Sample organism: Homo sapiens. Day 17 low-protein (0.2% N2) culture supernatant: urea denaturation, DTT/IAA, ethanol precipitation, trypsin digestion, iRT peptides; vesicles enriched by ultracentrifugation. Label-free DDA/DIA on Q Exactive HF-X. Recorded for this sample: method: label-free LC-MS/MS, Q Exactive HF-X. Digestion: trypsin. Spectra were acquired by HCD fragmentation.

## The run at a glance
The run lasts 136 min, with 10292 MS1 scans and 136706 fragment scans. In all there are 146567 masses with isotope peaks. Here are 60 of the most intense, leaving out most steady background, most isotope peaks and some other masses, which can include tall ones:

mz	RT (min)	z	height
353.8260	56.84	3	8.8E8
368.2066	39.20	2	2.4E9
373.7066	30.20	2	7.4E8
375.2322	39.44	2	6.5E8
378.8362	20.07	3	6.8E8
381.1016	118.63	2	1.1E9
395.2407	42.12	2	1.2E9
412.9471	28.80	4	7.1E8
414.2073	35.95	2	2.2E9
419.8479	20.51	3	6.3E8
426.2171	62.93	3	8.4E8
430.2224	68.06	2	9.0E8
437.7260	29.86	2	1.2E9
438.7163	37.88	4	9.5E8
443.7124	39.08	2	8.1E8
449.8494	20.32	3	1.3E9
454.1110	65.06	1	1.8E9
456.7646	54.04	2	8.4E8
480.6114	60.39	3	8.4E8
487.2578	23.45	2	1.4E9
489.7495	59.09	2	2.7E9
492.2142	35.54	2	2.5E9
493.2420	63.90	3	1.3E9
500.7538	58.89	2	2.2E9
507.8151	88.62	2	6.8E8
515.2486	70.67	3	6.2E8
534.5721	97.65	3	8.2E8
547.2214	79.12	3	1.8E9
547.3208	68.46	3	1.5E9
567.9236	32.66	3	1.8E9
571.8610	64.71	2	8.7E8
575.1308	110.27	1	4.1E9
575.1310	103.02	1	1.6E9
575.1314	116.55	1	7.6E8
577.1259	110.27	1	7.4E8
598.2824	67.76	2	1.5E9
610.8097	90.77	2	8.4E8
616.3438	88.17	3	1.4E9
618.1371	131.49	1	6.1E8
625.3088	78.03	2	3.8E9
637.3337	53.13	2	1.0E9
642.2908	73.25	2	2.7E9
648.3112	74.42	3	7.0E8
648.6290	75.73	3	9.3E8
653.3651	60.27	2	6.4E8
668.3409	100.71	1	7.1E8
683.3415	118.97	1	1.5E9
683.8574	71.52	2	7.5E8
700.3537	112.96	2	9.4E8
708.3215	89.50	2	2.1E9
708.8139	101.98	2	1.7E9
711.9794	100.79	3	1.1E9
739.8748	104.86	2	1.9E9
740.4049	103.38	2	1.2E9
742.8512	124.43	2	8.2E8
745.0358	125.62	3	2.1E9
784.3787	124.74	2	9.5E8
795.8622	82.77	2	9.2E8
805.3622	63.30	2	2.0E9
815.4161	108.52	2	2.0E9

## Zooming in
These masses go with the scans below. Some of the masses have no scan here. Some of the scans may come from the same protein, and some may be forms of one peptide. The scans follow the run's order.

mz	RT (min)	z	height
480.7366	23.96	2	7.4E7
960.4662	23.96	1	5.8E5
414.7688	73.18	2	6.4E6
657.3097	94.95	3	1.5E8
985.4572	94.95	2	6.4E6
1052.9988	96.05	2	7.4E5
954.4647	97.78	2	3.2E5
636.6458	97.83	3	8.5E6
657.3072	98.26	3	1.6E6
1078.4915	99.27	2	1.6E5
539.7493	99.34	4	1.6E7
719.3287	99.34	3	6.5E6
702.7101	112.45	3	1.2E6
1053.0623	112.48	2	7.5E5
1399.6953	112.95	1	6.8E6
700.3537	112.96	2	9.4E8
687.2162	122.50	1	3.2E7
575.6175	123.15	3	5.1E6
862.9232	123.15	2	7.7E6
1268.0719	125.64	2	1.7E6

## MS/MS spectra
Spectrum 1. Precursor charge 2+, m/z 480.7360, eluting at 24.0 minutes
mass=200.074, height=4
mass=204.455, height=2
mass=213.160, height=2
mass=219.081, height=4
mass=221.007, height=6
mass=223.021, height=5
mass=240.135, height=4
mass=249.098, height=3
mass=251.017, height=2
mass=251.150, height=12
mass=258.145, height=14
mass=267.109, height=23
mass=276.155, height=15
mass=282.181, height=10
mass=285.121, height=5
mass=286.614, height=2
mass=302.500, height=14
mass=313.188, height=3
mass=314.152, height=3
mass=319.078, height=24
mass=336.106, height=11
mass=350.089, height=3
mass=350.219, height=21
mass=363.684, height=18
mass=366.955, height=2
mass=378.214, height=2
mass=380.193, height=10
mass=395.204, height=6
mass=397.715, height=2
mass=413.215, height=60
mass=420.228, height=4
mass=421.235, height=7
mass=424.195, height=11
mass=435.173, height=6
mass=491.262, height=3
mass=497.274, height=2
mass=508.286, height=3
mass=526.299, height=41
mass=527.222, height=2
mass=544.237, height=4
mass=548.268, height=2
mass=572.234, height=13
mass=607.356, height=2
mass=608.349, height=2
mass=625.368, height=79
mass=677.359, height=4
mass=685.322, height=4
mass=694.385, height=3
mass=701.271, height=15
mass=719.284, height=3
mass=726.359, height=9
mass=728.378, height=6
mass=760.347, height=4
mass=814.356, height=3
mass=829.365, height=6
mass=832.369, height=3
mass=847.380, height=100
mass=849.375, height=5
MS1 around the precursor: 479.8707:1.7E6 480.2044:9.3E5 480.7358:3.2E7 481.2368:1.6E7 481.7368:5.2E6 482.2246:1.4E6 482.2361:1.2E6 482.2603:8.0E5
Proposed peptide: LC(+119.00)VLHEK - good, 90%
Peak labels:
m/z 276.155: y2
m/z 413.215: y3
m/z 526.299: y4
m/z 625.368: y5
m/z 313.188: y5++
m/z 847.380: y6
m/z 424.195: y6++
m/z 336.106: b2
m/z 435.173: b3
m/z 685.322: b5
m/z 814.356: b6
m/z 258.145: y2-H2O
m/z 395.204: y3-H2O
m/z 508.286: y4-H2O
m/z 607.356: y5-H2O
m/z 608.349: y5-NH3
m/z 829.365: y6-H2O
m/z 213.160: int. VL
m/z 249.098: int. HE-H2O
m/z 251.150: int. LH
m/z 267.109: int. HE
m/z 350.219: int. VLH
m/z 380.193: int. LHE
m/z 572.234: int. C(+119.00)VLH

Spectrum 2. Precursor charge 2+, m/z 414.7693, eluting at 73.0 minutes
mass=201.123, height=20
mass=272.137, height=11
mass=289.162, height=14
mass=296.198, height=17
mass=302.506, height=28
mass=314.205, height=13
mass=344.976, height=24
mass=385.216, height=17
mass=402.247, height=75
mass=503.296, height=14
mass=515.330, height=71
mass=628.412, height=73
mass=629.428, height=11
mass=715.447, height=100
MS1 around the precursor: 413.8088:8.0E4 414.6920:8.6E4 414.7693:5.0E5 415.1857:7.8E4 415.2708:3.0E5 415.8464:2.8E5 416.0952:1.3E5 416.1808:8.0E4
Proposed peptide: LSLILNR - firm, 98%
Peak labels:
m/z 289.162: y2
m/z 402.247: y3
m/z 515.330: y4
m/z 628.412: y5
m/z 715.447: y6
m/z 201.123: b2
m/z 314.205: b3
m/z 272.137: y2-NH3
m/z 385.216: y3-NH3
m/z 296.198: b3-H2O

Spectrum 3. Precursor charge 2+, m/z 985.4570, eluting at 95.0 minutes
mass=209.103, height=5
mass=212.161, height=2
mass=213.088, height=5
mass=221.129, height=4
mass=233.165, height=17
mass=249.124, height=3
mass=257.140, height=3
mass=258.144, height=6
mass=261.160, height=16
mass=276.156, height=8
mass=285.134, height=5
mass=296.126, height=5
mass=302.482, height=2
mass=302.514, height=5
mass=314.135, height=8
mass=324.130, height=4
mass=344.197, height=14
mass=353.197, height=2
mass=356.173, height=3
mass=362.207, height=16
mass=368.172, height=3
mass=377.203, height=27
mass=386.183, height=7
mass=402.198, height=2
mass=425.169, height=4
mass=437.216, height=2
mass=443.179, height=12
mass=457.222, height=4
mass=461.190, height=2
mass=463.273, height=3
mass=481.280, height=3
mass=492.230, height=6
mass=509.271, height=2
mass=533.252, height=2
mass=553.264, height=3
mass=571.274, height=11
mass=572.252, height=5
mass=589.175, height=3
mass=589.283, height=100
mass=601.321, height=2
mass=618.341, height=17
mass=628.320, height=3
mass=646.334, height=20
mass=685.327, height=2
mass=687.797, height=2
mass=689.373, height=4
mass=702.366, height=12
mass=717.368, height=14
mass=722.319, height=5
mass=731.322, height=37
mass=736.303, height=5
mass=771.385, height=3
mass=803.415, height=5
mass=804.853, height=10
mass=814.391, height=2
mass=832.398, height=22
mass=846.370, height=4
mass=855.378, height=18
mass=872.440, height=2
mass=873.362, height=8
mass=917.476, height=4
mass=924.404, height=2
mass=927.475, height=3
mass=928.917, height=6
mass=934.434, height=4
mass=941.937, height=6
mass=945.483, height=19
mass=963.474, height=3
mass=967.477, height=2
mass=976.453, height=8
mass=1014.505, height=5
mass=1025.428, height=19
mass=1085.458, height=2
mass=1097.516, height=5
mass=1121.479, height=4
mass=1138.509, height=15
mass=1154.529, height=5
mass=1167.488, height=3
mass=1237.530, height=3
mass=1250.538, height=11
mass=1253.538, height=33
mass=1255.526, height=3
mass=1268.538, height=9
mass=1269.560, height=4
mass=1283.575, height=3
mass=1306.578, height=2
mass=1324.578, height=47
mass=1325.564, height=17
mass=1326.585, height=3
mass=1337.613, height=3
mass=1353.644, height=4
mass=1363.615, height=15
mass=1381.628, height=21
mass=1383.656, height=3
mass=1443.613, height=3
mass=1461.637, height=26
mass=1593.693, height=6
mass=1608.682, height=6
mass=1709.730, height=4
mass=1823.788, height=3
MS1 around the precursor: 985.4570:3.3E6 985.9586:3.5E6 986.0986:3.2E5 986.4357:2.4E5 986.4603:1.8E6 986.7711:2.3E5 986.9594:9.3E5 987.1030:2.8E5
Proposed peptide: LFTFHADIC(+119.00)TLPDTEK - good, 90%
Peak labels:
m/z 276.156: y2
m/z 377.203: y3
m/z 492.230: y4
m/z 589.283: y5
m/z 702.366: y6
m/z 803.415: y7
m/z 1025.428: y8
m/z 1138.509: y9
m/z 1253.538: y10
m/z 1324.578: y11
m/z 1461.637: y12
m/z 731.322: y12++
m/z 1608.682: y13
m/z 804.853: y13++
m/z 1709.730: y14
m/z 855.378: y14++
m/z 928.917: y15++
m/z 261.160: b2
m/z 362.207: b3
m/z 509.271: b4
m/z 646.334: b5
m/z 717.368: b6
m/z 832.398: b7
m/z 945.483: b8
m/z 1167.488: b9
m/z 1268.538: b10
m/z 1381.628: b11
m/z 1593.693: b13
m/z 1823.788: b15
m/z 258.144: y2-H2O
m/z 571.274: y5-H2O
m/z 572.252: y5-NH3
m/z 1121.479: y9-NH3
m/z 1306.578: y11-H2O
m/z 1443.613: y12-H2O
m/z 722.319: y12-H2O++
m/z 846.370: y14-H2O++
m/z 344.197: b3-H2O
m/z 628.320: b5-H2O
m/z 814.391: b7-H2O
m/z 927.475: b8-H2O
m/z 1250.538: b10-H2O
m/z 1363.615: b11-H2O
m/z 233.165: a2
m/z 481.280: a4
m/z 618.341: a5
m/z 689.373: a6
m/z 976.453: p-H2O++
m/z 209.103: int. HA
m/z 213.088: int. PD
m/z 221.129: int. FT-CO
m/z 249.124: int. FT
m/z 257.140: int. FH-CO
m/z 285.134: int. FH
m/z 296.126: int. PDT-H2O
m/z 314.135: int. PDT
m/z 324.130: int. HAD
m/z 356.173: int. FHA
m/z 368.172: int. TFH-H2O
m/z 386.183: int. TFH
m/z 437.216: int. HADI
m/z 443.179: int. PDTE
m/z 457.222: int. TFHA
m/z 533.252: int. FTFH

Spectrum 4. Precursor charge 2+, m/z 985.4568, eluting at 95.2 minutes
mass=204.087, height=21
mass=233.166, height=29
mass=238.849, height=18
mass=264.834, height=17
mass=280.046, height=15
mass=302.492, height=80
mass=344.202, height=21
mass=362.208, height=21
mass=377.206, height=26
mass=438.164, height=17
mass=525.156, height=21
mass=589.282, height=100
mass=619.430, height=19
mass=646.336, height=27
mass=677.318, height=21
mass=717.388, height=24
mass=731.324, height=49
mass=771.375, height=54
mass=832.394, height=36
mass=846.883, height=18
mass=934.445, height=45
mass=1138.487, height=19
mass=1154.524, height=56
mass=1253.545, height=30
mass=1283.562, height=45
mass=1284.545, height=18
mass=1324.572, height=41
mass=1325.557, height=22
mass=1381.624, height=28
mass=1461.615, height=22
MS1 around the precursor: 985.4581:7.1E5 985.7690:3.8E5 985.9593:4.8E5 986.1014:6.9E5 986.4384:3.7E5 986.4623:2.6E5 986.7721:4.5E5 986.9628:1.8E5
Proposed peptide: LFTFHADIC(+119.00)TLPDTEK - speculative, 35%
Peak labels:
m/z 377.206: y3
m/z 589.282: y5
m/z 1253.545: y10
m/z 1324.572: y11
m/z 1461.615: y12
m/z 731.324: y12++
m/z 362.208: b3
m/z 646.336: b5
m/z 832.394: b7
m/z 1381.624: b11
m/z 846.883: y14-NH3++
m/z 344.202: b3-H2O
m/z 233.166: a2

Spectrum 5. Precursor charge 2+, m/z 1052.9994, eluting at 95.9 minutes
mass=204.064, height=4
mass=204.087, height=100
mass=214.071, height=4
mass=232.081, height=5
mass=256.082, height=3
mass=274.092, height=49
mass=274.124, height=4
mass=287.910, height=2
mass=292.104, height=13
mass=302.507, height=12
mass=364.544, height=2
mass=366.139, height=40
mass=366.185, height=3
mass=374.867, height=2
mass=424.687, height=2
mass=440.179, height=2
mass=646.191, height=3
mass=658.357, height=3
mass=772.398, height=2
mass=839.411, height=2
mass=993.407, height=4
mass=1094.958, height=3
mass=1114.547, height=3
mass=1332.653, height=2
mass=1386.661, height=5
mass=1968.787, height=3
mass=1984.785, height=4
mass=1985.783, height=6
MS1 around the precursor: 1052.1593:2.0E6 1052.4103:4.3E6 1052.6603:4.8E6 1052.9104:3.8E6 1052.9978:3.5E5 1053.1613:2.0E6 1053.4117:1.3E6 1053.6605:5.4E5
Proposed peptide: EWTTTTGDVVNENPEWVK - tentative, 60%
Peak labels:
m/z 658.357: y5
m/z 772.398: y6
m/z 1114.547: y9

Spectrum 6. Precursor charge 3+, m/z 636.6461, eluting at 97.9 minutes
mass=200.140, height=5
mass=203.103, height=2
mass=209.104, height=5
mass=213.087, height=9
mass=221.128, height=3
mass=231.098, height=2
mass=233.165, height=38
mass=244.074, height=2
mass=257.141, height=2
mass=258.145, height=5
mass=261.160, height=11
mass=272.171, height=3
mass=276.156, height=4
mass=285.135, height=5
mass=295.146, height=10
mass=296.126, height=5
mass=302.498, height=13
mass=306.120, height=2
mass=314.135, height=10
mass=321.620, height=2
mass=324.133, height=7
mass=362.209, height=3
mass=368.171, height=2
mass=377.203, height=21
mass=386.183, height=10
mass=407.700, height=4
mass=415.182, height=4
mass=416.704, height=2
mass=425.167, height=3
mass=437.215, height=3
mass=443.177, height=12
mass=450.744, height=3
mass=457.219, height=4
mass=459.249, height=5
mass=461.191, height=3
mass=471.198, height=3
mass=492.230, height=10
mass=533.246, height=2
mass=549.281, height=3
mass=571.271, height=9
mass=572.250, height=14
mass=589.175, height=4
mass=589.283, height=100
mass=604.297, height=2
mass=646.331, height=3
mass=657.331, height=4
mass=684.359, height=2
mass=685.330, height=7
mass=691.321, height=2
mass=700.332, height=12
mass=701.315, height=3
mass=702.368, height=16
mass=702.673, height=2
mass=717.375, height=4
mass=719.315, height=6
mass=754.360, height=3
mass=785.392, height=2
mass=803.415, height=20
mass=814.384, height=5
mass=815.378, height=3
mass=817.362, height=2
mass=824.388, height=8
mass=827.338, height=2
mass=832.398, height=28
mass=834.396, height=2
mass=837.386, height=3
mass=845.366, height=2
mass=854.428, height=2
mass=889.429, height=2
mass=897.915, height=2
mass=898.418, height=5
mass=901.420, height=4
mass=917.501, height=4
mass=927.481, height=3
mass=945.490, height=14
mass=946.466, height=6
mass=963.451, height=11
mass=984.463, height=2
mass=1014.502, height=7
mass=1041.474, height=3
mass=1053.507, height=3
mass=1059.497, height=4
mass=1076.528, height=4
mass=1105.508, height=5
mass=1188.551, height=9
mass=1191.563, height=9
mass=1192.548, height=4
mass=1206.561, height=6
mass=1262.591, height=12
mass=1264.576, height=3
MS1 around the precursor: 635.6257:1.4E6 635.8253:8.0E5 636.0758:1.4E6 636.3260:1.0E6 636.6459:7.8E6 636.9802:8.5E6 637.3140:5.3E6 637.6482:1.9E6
Against scan 3, this peptide measures about 61.98 Da lighter. Shared peaks include that scan's b7, b8, y2, y3, y4, y5, y6 and y7. Shifted by that mass: scan 3's b9 to 1105.508, b10 to 1206.561, y8 to 963.451, y9 to 1076.528, y10 to 1191.563.
Proposed peptide: LFTFHADIC(+57.02)TLPDTEK - firm, 99%
Peak labels:
m/z 276.156: y2
m/z 377.203: y3
m/z 492.230: y4
m/z 589.283: y5
m/z 295.146: y5++
m/z 702.368: y6
m/z 803.415: y7
m/z 963.451: y8
m/z 1076.528: y9
m/z 1191.563: y10
m/z 1262.591: y11
m/z 700.332: y12++
m/z 824.388: y14++
m/z 897.915: y15++
m/z 261.160: b2
m/z 362.209: b3
m/z 646.331: b5
m/z 717.375: b6
m/z 832.398: b7
m/z 416.704: b7++
m/z 945.490: b8
m/z 1105.508: b9
m/z 1206.561: b10
m/z 258.145: y2-H2O
m/z 571.271: y5-H2O
m/z 572.250: y5-NH3
m/z 684.359: y6-H2O
m/z 1059.497: y9-NH3
m/z 691.321: y12-H2O++
m/z 815.378: y14-H2O++
m/z 814.384: b7-H2O
m/z 407.700: b7-H2O++
m/z 927.481: b8-H2O
m/z 1188.551: b10-H2O
m/z 233.165: a2
m/z 203.103: int. TE-CO
m/z 209.104: int. HA
m/z 213.087: int. PD
m/z 231.098: int. TE
m/z 257.141: int. FH-CO
m/z 285.135: int. FH
m/z 296.126: int. PDT-H2O
m/z 314.135: int. PDT
m/z 368.171: int. TFH-H2O
m/z 386.183: int. TFH
m/z 437.215: int. HADI
m/z 443.177: int. PDTE
m/z 457.219: int. TFHA
m/z 471.198: int. FHAD
m/z 898.418: y15++ M+1

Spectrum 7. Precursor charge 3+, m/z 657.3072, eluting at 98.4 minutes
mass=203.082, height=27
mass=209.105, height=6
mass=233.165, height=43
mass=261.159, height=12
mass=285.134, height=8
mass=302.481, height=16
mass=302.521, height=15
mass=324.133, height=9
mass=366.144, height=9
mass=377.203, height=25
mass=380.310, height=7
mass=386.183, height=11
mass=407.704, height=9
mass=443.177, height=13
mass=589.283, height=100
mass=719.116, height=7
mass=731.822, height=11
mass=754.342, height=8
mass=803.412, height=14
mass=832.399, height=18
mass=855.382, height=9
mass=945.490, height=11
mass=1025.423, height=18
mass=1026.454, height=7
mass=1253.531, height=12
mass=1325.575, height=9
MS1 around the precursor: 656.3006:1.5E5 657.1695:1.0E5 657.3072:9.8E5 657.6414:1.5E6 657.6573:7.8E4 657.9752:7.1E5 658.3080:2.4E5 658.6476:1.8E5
Proposed peptide: LFTFHADIC(+119.00)TLPDTEK - tentative, 40%
Peak labels:
m/z 377.203: y3
m/z 589.283: y5
m/z 803.412: y7
m/z 1025.423: y8
m/z 1253.531: y10
m/z 855.382: y14++
m/z 261.159: b2
m/z 832.399: b7
m/z 945.490: b8
m/z 407.704: b7-H2O++
m/z 233.165: a2
m/z 209.105: int. HA
m/z 285.134: int. FH
m/z 324.133: int. HAD
m/z 386.183: int. TFH
m/z 443.177: int. PDTE

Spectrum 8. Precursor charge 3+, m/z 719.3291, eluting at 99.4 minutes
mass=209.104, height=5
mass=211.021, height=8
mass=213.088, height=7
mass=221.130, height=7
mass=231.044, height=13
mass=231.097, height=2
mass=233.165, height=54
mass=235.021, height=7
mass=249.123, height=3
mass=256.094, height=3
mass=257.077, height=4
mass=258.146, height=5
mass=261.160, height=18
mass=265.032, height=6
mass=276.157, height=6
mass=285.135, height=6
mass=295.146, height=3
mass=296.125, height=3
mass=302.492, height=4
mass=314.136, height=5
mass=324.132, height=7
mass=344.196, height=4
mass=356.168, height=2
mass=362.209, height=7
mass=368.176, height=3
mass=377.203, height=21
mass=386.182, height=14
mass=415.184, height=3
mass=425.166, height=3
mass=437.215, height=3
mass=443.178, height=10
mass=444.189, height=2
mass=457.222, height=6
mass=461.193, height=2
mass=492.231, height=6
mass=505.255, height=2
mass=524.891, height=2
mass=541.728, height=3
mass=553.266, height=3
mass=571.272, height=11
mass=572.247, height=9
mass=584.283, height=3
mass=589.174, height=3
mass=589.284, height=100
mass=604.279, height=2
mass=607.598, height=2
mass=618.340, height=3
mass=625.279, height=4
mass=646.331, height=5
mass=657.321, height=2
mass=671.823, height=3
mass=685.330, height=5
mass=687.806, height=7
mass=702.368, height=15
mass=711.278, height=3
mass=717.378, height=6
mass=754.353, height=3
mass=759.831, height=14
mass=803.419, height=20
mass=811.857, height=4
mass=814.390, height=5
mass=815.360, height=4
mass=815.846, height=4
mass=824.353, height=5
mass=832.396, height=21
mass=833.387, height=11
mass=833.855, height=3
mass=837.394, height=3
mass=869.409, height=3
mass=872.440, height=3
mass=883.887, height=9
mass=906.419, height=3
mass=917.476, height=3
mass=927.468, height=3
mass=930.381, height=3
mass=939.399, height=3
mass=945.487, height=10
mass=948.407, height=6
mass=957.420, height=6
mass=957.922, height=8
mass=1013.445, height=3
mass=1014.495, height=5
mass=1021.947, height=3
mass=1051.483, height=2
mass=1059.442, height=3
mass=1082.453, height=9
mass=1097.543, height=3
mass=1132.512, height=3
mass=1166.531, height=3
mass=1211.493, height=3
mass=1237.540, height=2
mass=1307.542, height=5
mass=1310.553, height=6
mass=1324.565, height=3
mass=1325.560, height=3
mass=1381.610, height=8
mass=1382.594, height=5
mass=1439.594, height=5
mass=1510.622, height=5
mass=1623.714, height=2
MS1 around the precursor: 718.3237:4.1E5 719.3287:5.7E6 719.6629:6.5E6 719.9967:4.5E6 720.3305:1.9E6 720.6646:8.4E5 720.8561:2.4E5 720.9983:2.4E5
Compared with scan 6, the neutral mass is about 248.05 Da heavier. The peaks in common include scan 6's b8, y2, y3, y4, y5, y5++, y6 and y7. Moved by the same mass, divided by the ion's charge: that scan's y8 to 1211.493, y9 to 1324.565, y10 to 1439.594, y11 to 1510.622, y12++ to 824.353.
Proposed peptide: LFTFHADIC(+305.07)TLPDTEK - good, 90%
Peak labels:
m/z 276.157: y2
m/z 377.203: y3
m/z 492.231: y4
m/z 589.284: y5
m/z 295.146: y5++
m/z 702.368: y6
m/z 803.419: y7
m/z 1211.493: y8
m/z 1324.565: y9
m/z 1439.594: y10
m/z 1510.622: y11
m/z 824.353: y12++
m/z 948.407: y14++
m/z 1021.947: y15++
m/z 261.160: b2
m/z 362.209: b3
m/z 646.331: b5
m/z 717.378: b6
m/z 832.396: b7
m/z 945.487: b8
m/z 258.146: y2-H2O
m/z 571.272: y5-H2O
m/z 572.247: y5-NH3
m/z 685.330: y6-NH3
m/z 1307.542: y9-NH3
m/z 815.360: y12-H2O++
m/z 815.846: y12-NH3++
m/z 939.399: y14-H2O++
m/z 1013.445: y15-NH3++
m/z 344.196: b3-H2O
m/z 814.390: b7-H2O
m/z 927.468: b8-H2O
m/z 233.165: a2
m/z 618.340: a5
m/z 209.104: int. HA
m/z 213.088: int. PD
m/z 221.130: int. FT-CO
m/z 231.097: int. TE
m/z 249.123: int. FT
m/z 285.135: int. FH
m/z 296.125: int. PDT-H2O
m/z 314.136: int. PDT
m/z 324.132: int. HAD
m/z 386.182: int. TFH
m/z 437.215: int. HADI
m/z 443.178: int. PDTE
m/z 457.222: int. TFHA
m/z 1325.560: y9 M+1

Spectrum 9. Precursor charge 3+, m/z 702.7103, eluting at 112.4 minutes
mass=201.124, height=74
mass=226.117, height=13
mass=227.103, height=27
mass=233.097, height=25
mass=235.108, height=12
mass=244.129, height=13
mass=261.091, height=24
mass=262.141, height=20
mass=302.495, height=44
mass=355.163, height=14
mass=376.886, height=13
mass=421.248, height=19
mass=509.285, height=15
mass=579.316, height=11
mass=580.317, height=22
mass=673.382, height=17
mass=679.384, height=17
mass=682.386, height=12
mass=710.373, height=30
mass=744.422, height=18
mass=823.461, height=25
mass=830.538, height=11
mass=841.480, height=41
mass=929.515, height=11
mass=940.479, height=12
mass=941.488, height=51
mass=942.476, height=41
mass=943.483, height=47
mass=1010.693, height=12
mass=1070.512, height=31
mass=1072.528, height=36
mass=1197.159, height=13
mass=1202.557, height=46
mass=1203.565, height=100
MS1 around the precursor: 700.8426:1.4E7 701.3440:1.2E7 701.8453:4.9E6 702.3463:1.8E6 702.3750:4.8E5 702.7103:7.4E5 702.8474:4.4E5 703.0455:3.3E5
Proposed peptide: LPEAEGLLPEQSPAGLLQDK at M+1 - good, 90%
Peak labels:
m/z 262.141: y2
m/z 673.382: y6
m/z 744.422: y7
m/z 841.480: y8
m/z 421.248: y8++
m/z 710.373: b7
m/z 823.461: b8
m/z 244.129: y2-H2O

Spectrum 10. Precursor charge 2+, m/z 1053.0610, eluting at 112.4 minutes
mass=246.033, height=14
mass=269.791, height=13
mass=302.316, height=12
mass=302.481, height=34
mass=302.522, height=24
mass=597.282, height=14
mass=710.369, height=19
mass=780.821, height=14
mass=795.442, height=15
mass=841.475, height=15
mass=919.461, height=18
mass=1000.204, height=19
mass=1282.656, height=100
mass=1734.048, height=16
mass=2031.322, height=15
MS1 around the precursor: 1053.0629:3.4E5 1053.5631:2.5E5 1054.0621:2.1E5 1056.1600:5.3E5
Proposed peptide: LPEAEGLLPEQSPAGLLQDK - tentative, 60%
Peak labels:
m/z 841.475: y8
m/z 1282.656: y12
m/z 597.282: b6
m/z 710.369: b7

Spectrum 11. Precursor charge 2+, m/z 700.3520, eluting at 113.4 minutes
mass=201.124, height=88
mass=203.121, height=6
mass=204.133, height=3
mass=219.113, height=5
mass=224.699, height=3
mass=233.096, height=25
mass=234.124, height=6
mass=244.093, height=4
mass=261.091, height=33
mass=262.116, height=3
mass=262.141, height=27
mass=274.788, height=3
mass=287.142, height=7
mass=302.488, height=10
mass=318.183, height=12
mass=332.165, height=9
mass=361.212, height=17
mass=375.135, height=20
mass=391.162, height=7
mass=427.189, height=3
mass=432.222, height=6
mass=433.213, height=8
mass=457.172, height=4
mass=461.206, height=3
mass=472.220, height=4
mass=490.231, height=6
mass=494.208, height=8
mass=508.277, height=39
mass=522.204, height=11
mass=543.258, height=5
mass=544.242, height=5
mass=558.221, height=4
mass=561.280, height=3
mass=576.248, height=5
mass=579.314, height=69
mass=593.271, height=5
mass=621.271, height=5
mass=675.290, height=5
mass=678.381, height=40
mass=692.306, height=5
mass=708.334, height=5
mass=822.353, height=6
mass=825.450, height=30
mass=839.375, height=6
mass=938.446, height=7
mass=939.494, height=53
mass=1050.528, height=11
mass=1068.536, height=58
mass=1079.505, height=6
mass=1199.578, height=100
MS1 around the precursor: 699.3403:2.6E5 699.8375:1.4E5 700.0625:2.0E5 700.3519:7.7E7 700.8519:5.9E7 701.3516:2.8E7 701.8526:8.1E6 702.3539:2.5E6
Proposed peptide: TVMENFVAFVDK - firm, 99%
Peak labels:
m/z 262.141: y2
m/z 361.212: y3
m/z 508.277: y4
m/z 579.314: y5
m/z 678.381: y6
m/z 825.450: y7
m/z 939.494: y8
m/z 1068.536: y9
m/z 1199.578: y10
m/z 201.124: b2
m/z 332.165: b3
m/z 461.206: b4
m/z 1050.528: y9-H2O
m/z 558.221: b5-NH3
m/z 433.213: a4
m/z 219.113: int. AF
m/z 233.096: int. ME-CO
m/z 244.093: int. EN
m/z 261.091: int. ME
m/z 318.183: int. FVA
m/z 375.135: int. MEN
m/z 391.162: int. ENF
m/z 432.222: int. NFVA
m/z 490.231: int. ENFV
m/z 522.204: int. MENF

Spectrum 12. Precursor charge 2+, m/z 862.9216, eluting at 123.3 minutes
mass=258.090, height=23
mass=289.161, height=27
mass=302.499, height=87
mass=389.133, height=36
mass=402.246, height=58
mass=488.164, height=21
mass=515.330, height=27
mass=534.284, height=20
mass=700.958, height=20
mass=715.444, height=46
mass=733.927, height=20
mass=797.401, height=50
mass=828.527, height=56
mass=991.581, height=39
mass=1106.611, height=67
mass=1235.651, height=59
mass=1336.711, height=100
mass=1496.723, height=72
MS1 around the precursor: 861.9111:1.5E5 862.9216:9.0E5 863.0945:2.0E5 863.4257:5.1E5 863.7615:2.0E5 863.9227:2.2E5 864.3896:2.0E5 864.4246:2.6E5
Relative to scan 2, the neutral mass is about 896.30 Da heavier. The peaks in common include that scan's y2, y3, y4 and y6.
Proposed peptide: MPC(+57.02)TEDYLSLILNR - firm, 99%
Peak labels:
m/z 289.161: y2
m/z 402.246: y3
m/z 515.330: y4
m/z 715.444: y6
m/z 828.527: y7
m/z 991.581: y8
m/z 1106.611: y9
m/z 1235.651: y10
m/z 1336.711: y11
m/z 1496.723: y12
m/z 797.401: y13++
m/z 389.133: b3
m/z 258.090: int. PC(+57.02)

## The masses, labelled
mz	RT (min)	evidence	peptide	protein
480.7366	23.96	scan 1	LC(+119.00)VLHEK	ALB of Bos taurus, a contaminant
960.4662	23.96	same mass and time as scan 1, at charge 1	LC(+119.00)VLHEK	ALB of Bos taurus, a contaminant
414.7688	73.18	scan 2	LSLILNR	ALB of Bos taurus (or a close relative), a contaminant
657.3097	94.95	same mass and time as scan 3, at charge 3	LFTFHADIC(+119.00)TLPDTEK	ALB of Bos taurus, a contaminant
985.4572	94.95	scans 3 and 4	LFTFHADIC(+119.00)TLPDTEK	ALB of Bos taurus, a contaminant
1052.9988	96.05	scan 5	EWTTTTGDVVNENPEWVK (uncertain)	CANT1, if the peptide is right
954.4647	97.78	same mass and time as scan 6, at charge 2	LFTFHADIC(+57.02)TLPDTEK	ALB of Bos taurus, a contaminant
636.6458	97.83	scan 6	LFTFHADIC(+57.02)TLPDTEK	ALB of Bos taurus, a contaminant
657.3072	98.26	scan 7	LFTFHADIC(+119.00)TLPDTEK (only a guess)	ALB of Bos taurus, a contaminant, if the peptide is right
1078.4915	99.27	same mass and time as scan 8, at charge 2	LFTFHADIC(+305.07)TLPDTEK	ALB of Bos taurus, a contaminant
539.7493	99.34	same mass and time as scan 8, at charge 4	LFTFHADIC(+305.07)TLPDTEK	ALB of Bos taurus, a contaminant
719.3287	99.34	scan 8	LFTFHADIC(+305.07)TLPDTEK	ALB of Bos taurus, a contaminant
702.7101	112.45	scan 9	LPEAEGLLPEQSPAGLLQDK at M+1	DRAXIN
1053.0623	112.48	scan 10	LPEAEGLLPEQSPAGLLQDK (uncertain)	DRAXIN, if the peptide is right
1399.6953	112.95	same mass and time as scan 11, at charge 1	TVMENFVAFVDK	ALB of Bos taurus, a contaminant
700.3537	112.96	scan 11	TVMENFVAFVDK	ALB of Bos taurus, a contaminant
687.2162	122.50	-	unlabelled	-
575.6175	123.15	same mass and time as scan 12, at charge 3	MPC(+57.02)TEDYLSLILNR	ALB of Bos taurus, a contaminant
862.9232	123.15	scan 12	MPC(+57.02)TEDYLSLILNR	ALB of Bos taurus, a contaminant
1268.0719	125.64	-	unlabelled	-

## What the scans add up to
- Scans 1, 2, 3, 6, 8, 11 and 12: 5 peptides of Albumin (ALB, P02769, Bos taurus), a common contaminant. These scans cover residues 469-489, 529-544 and 569-580 of its 607 residues. 1 of the peptides could also come from a close relative. Scans 4 and 7 may belong here too.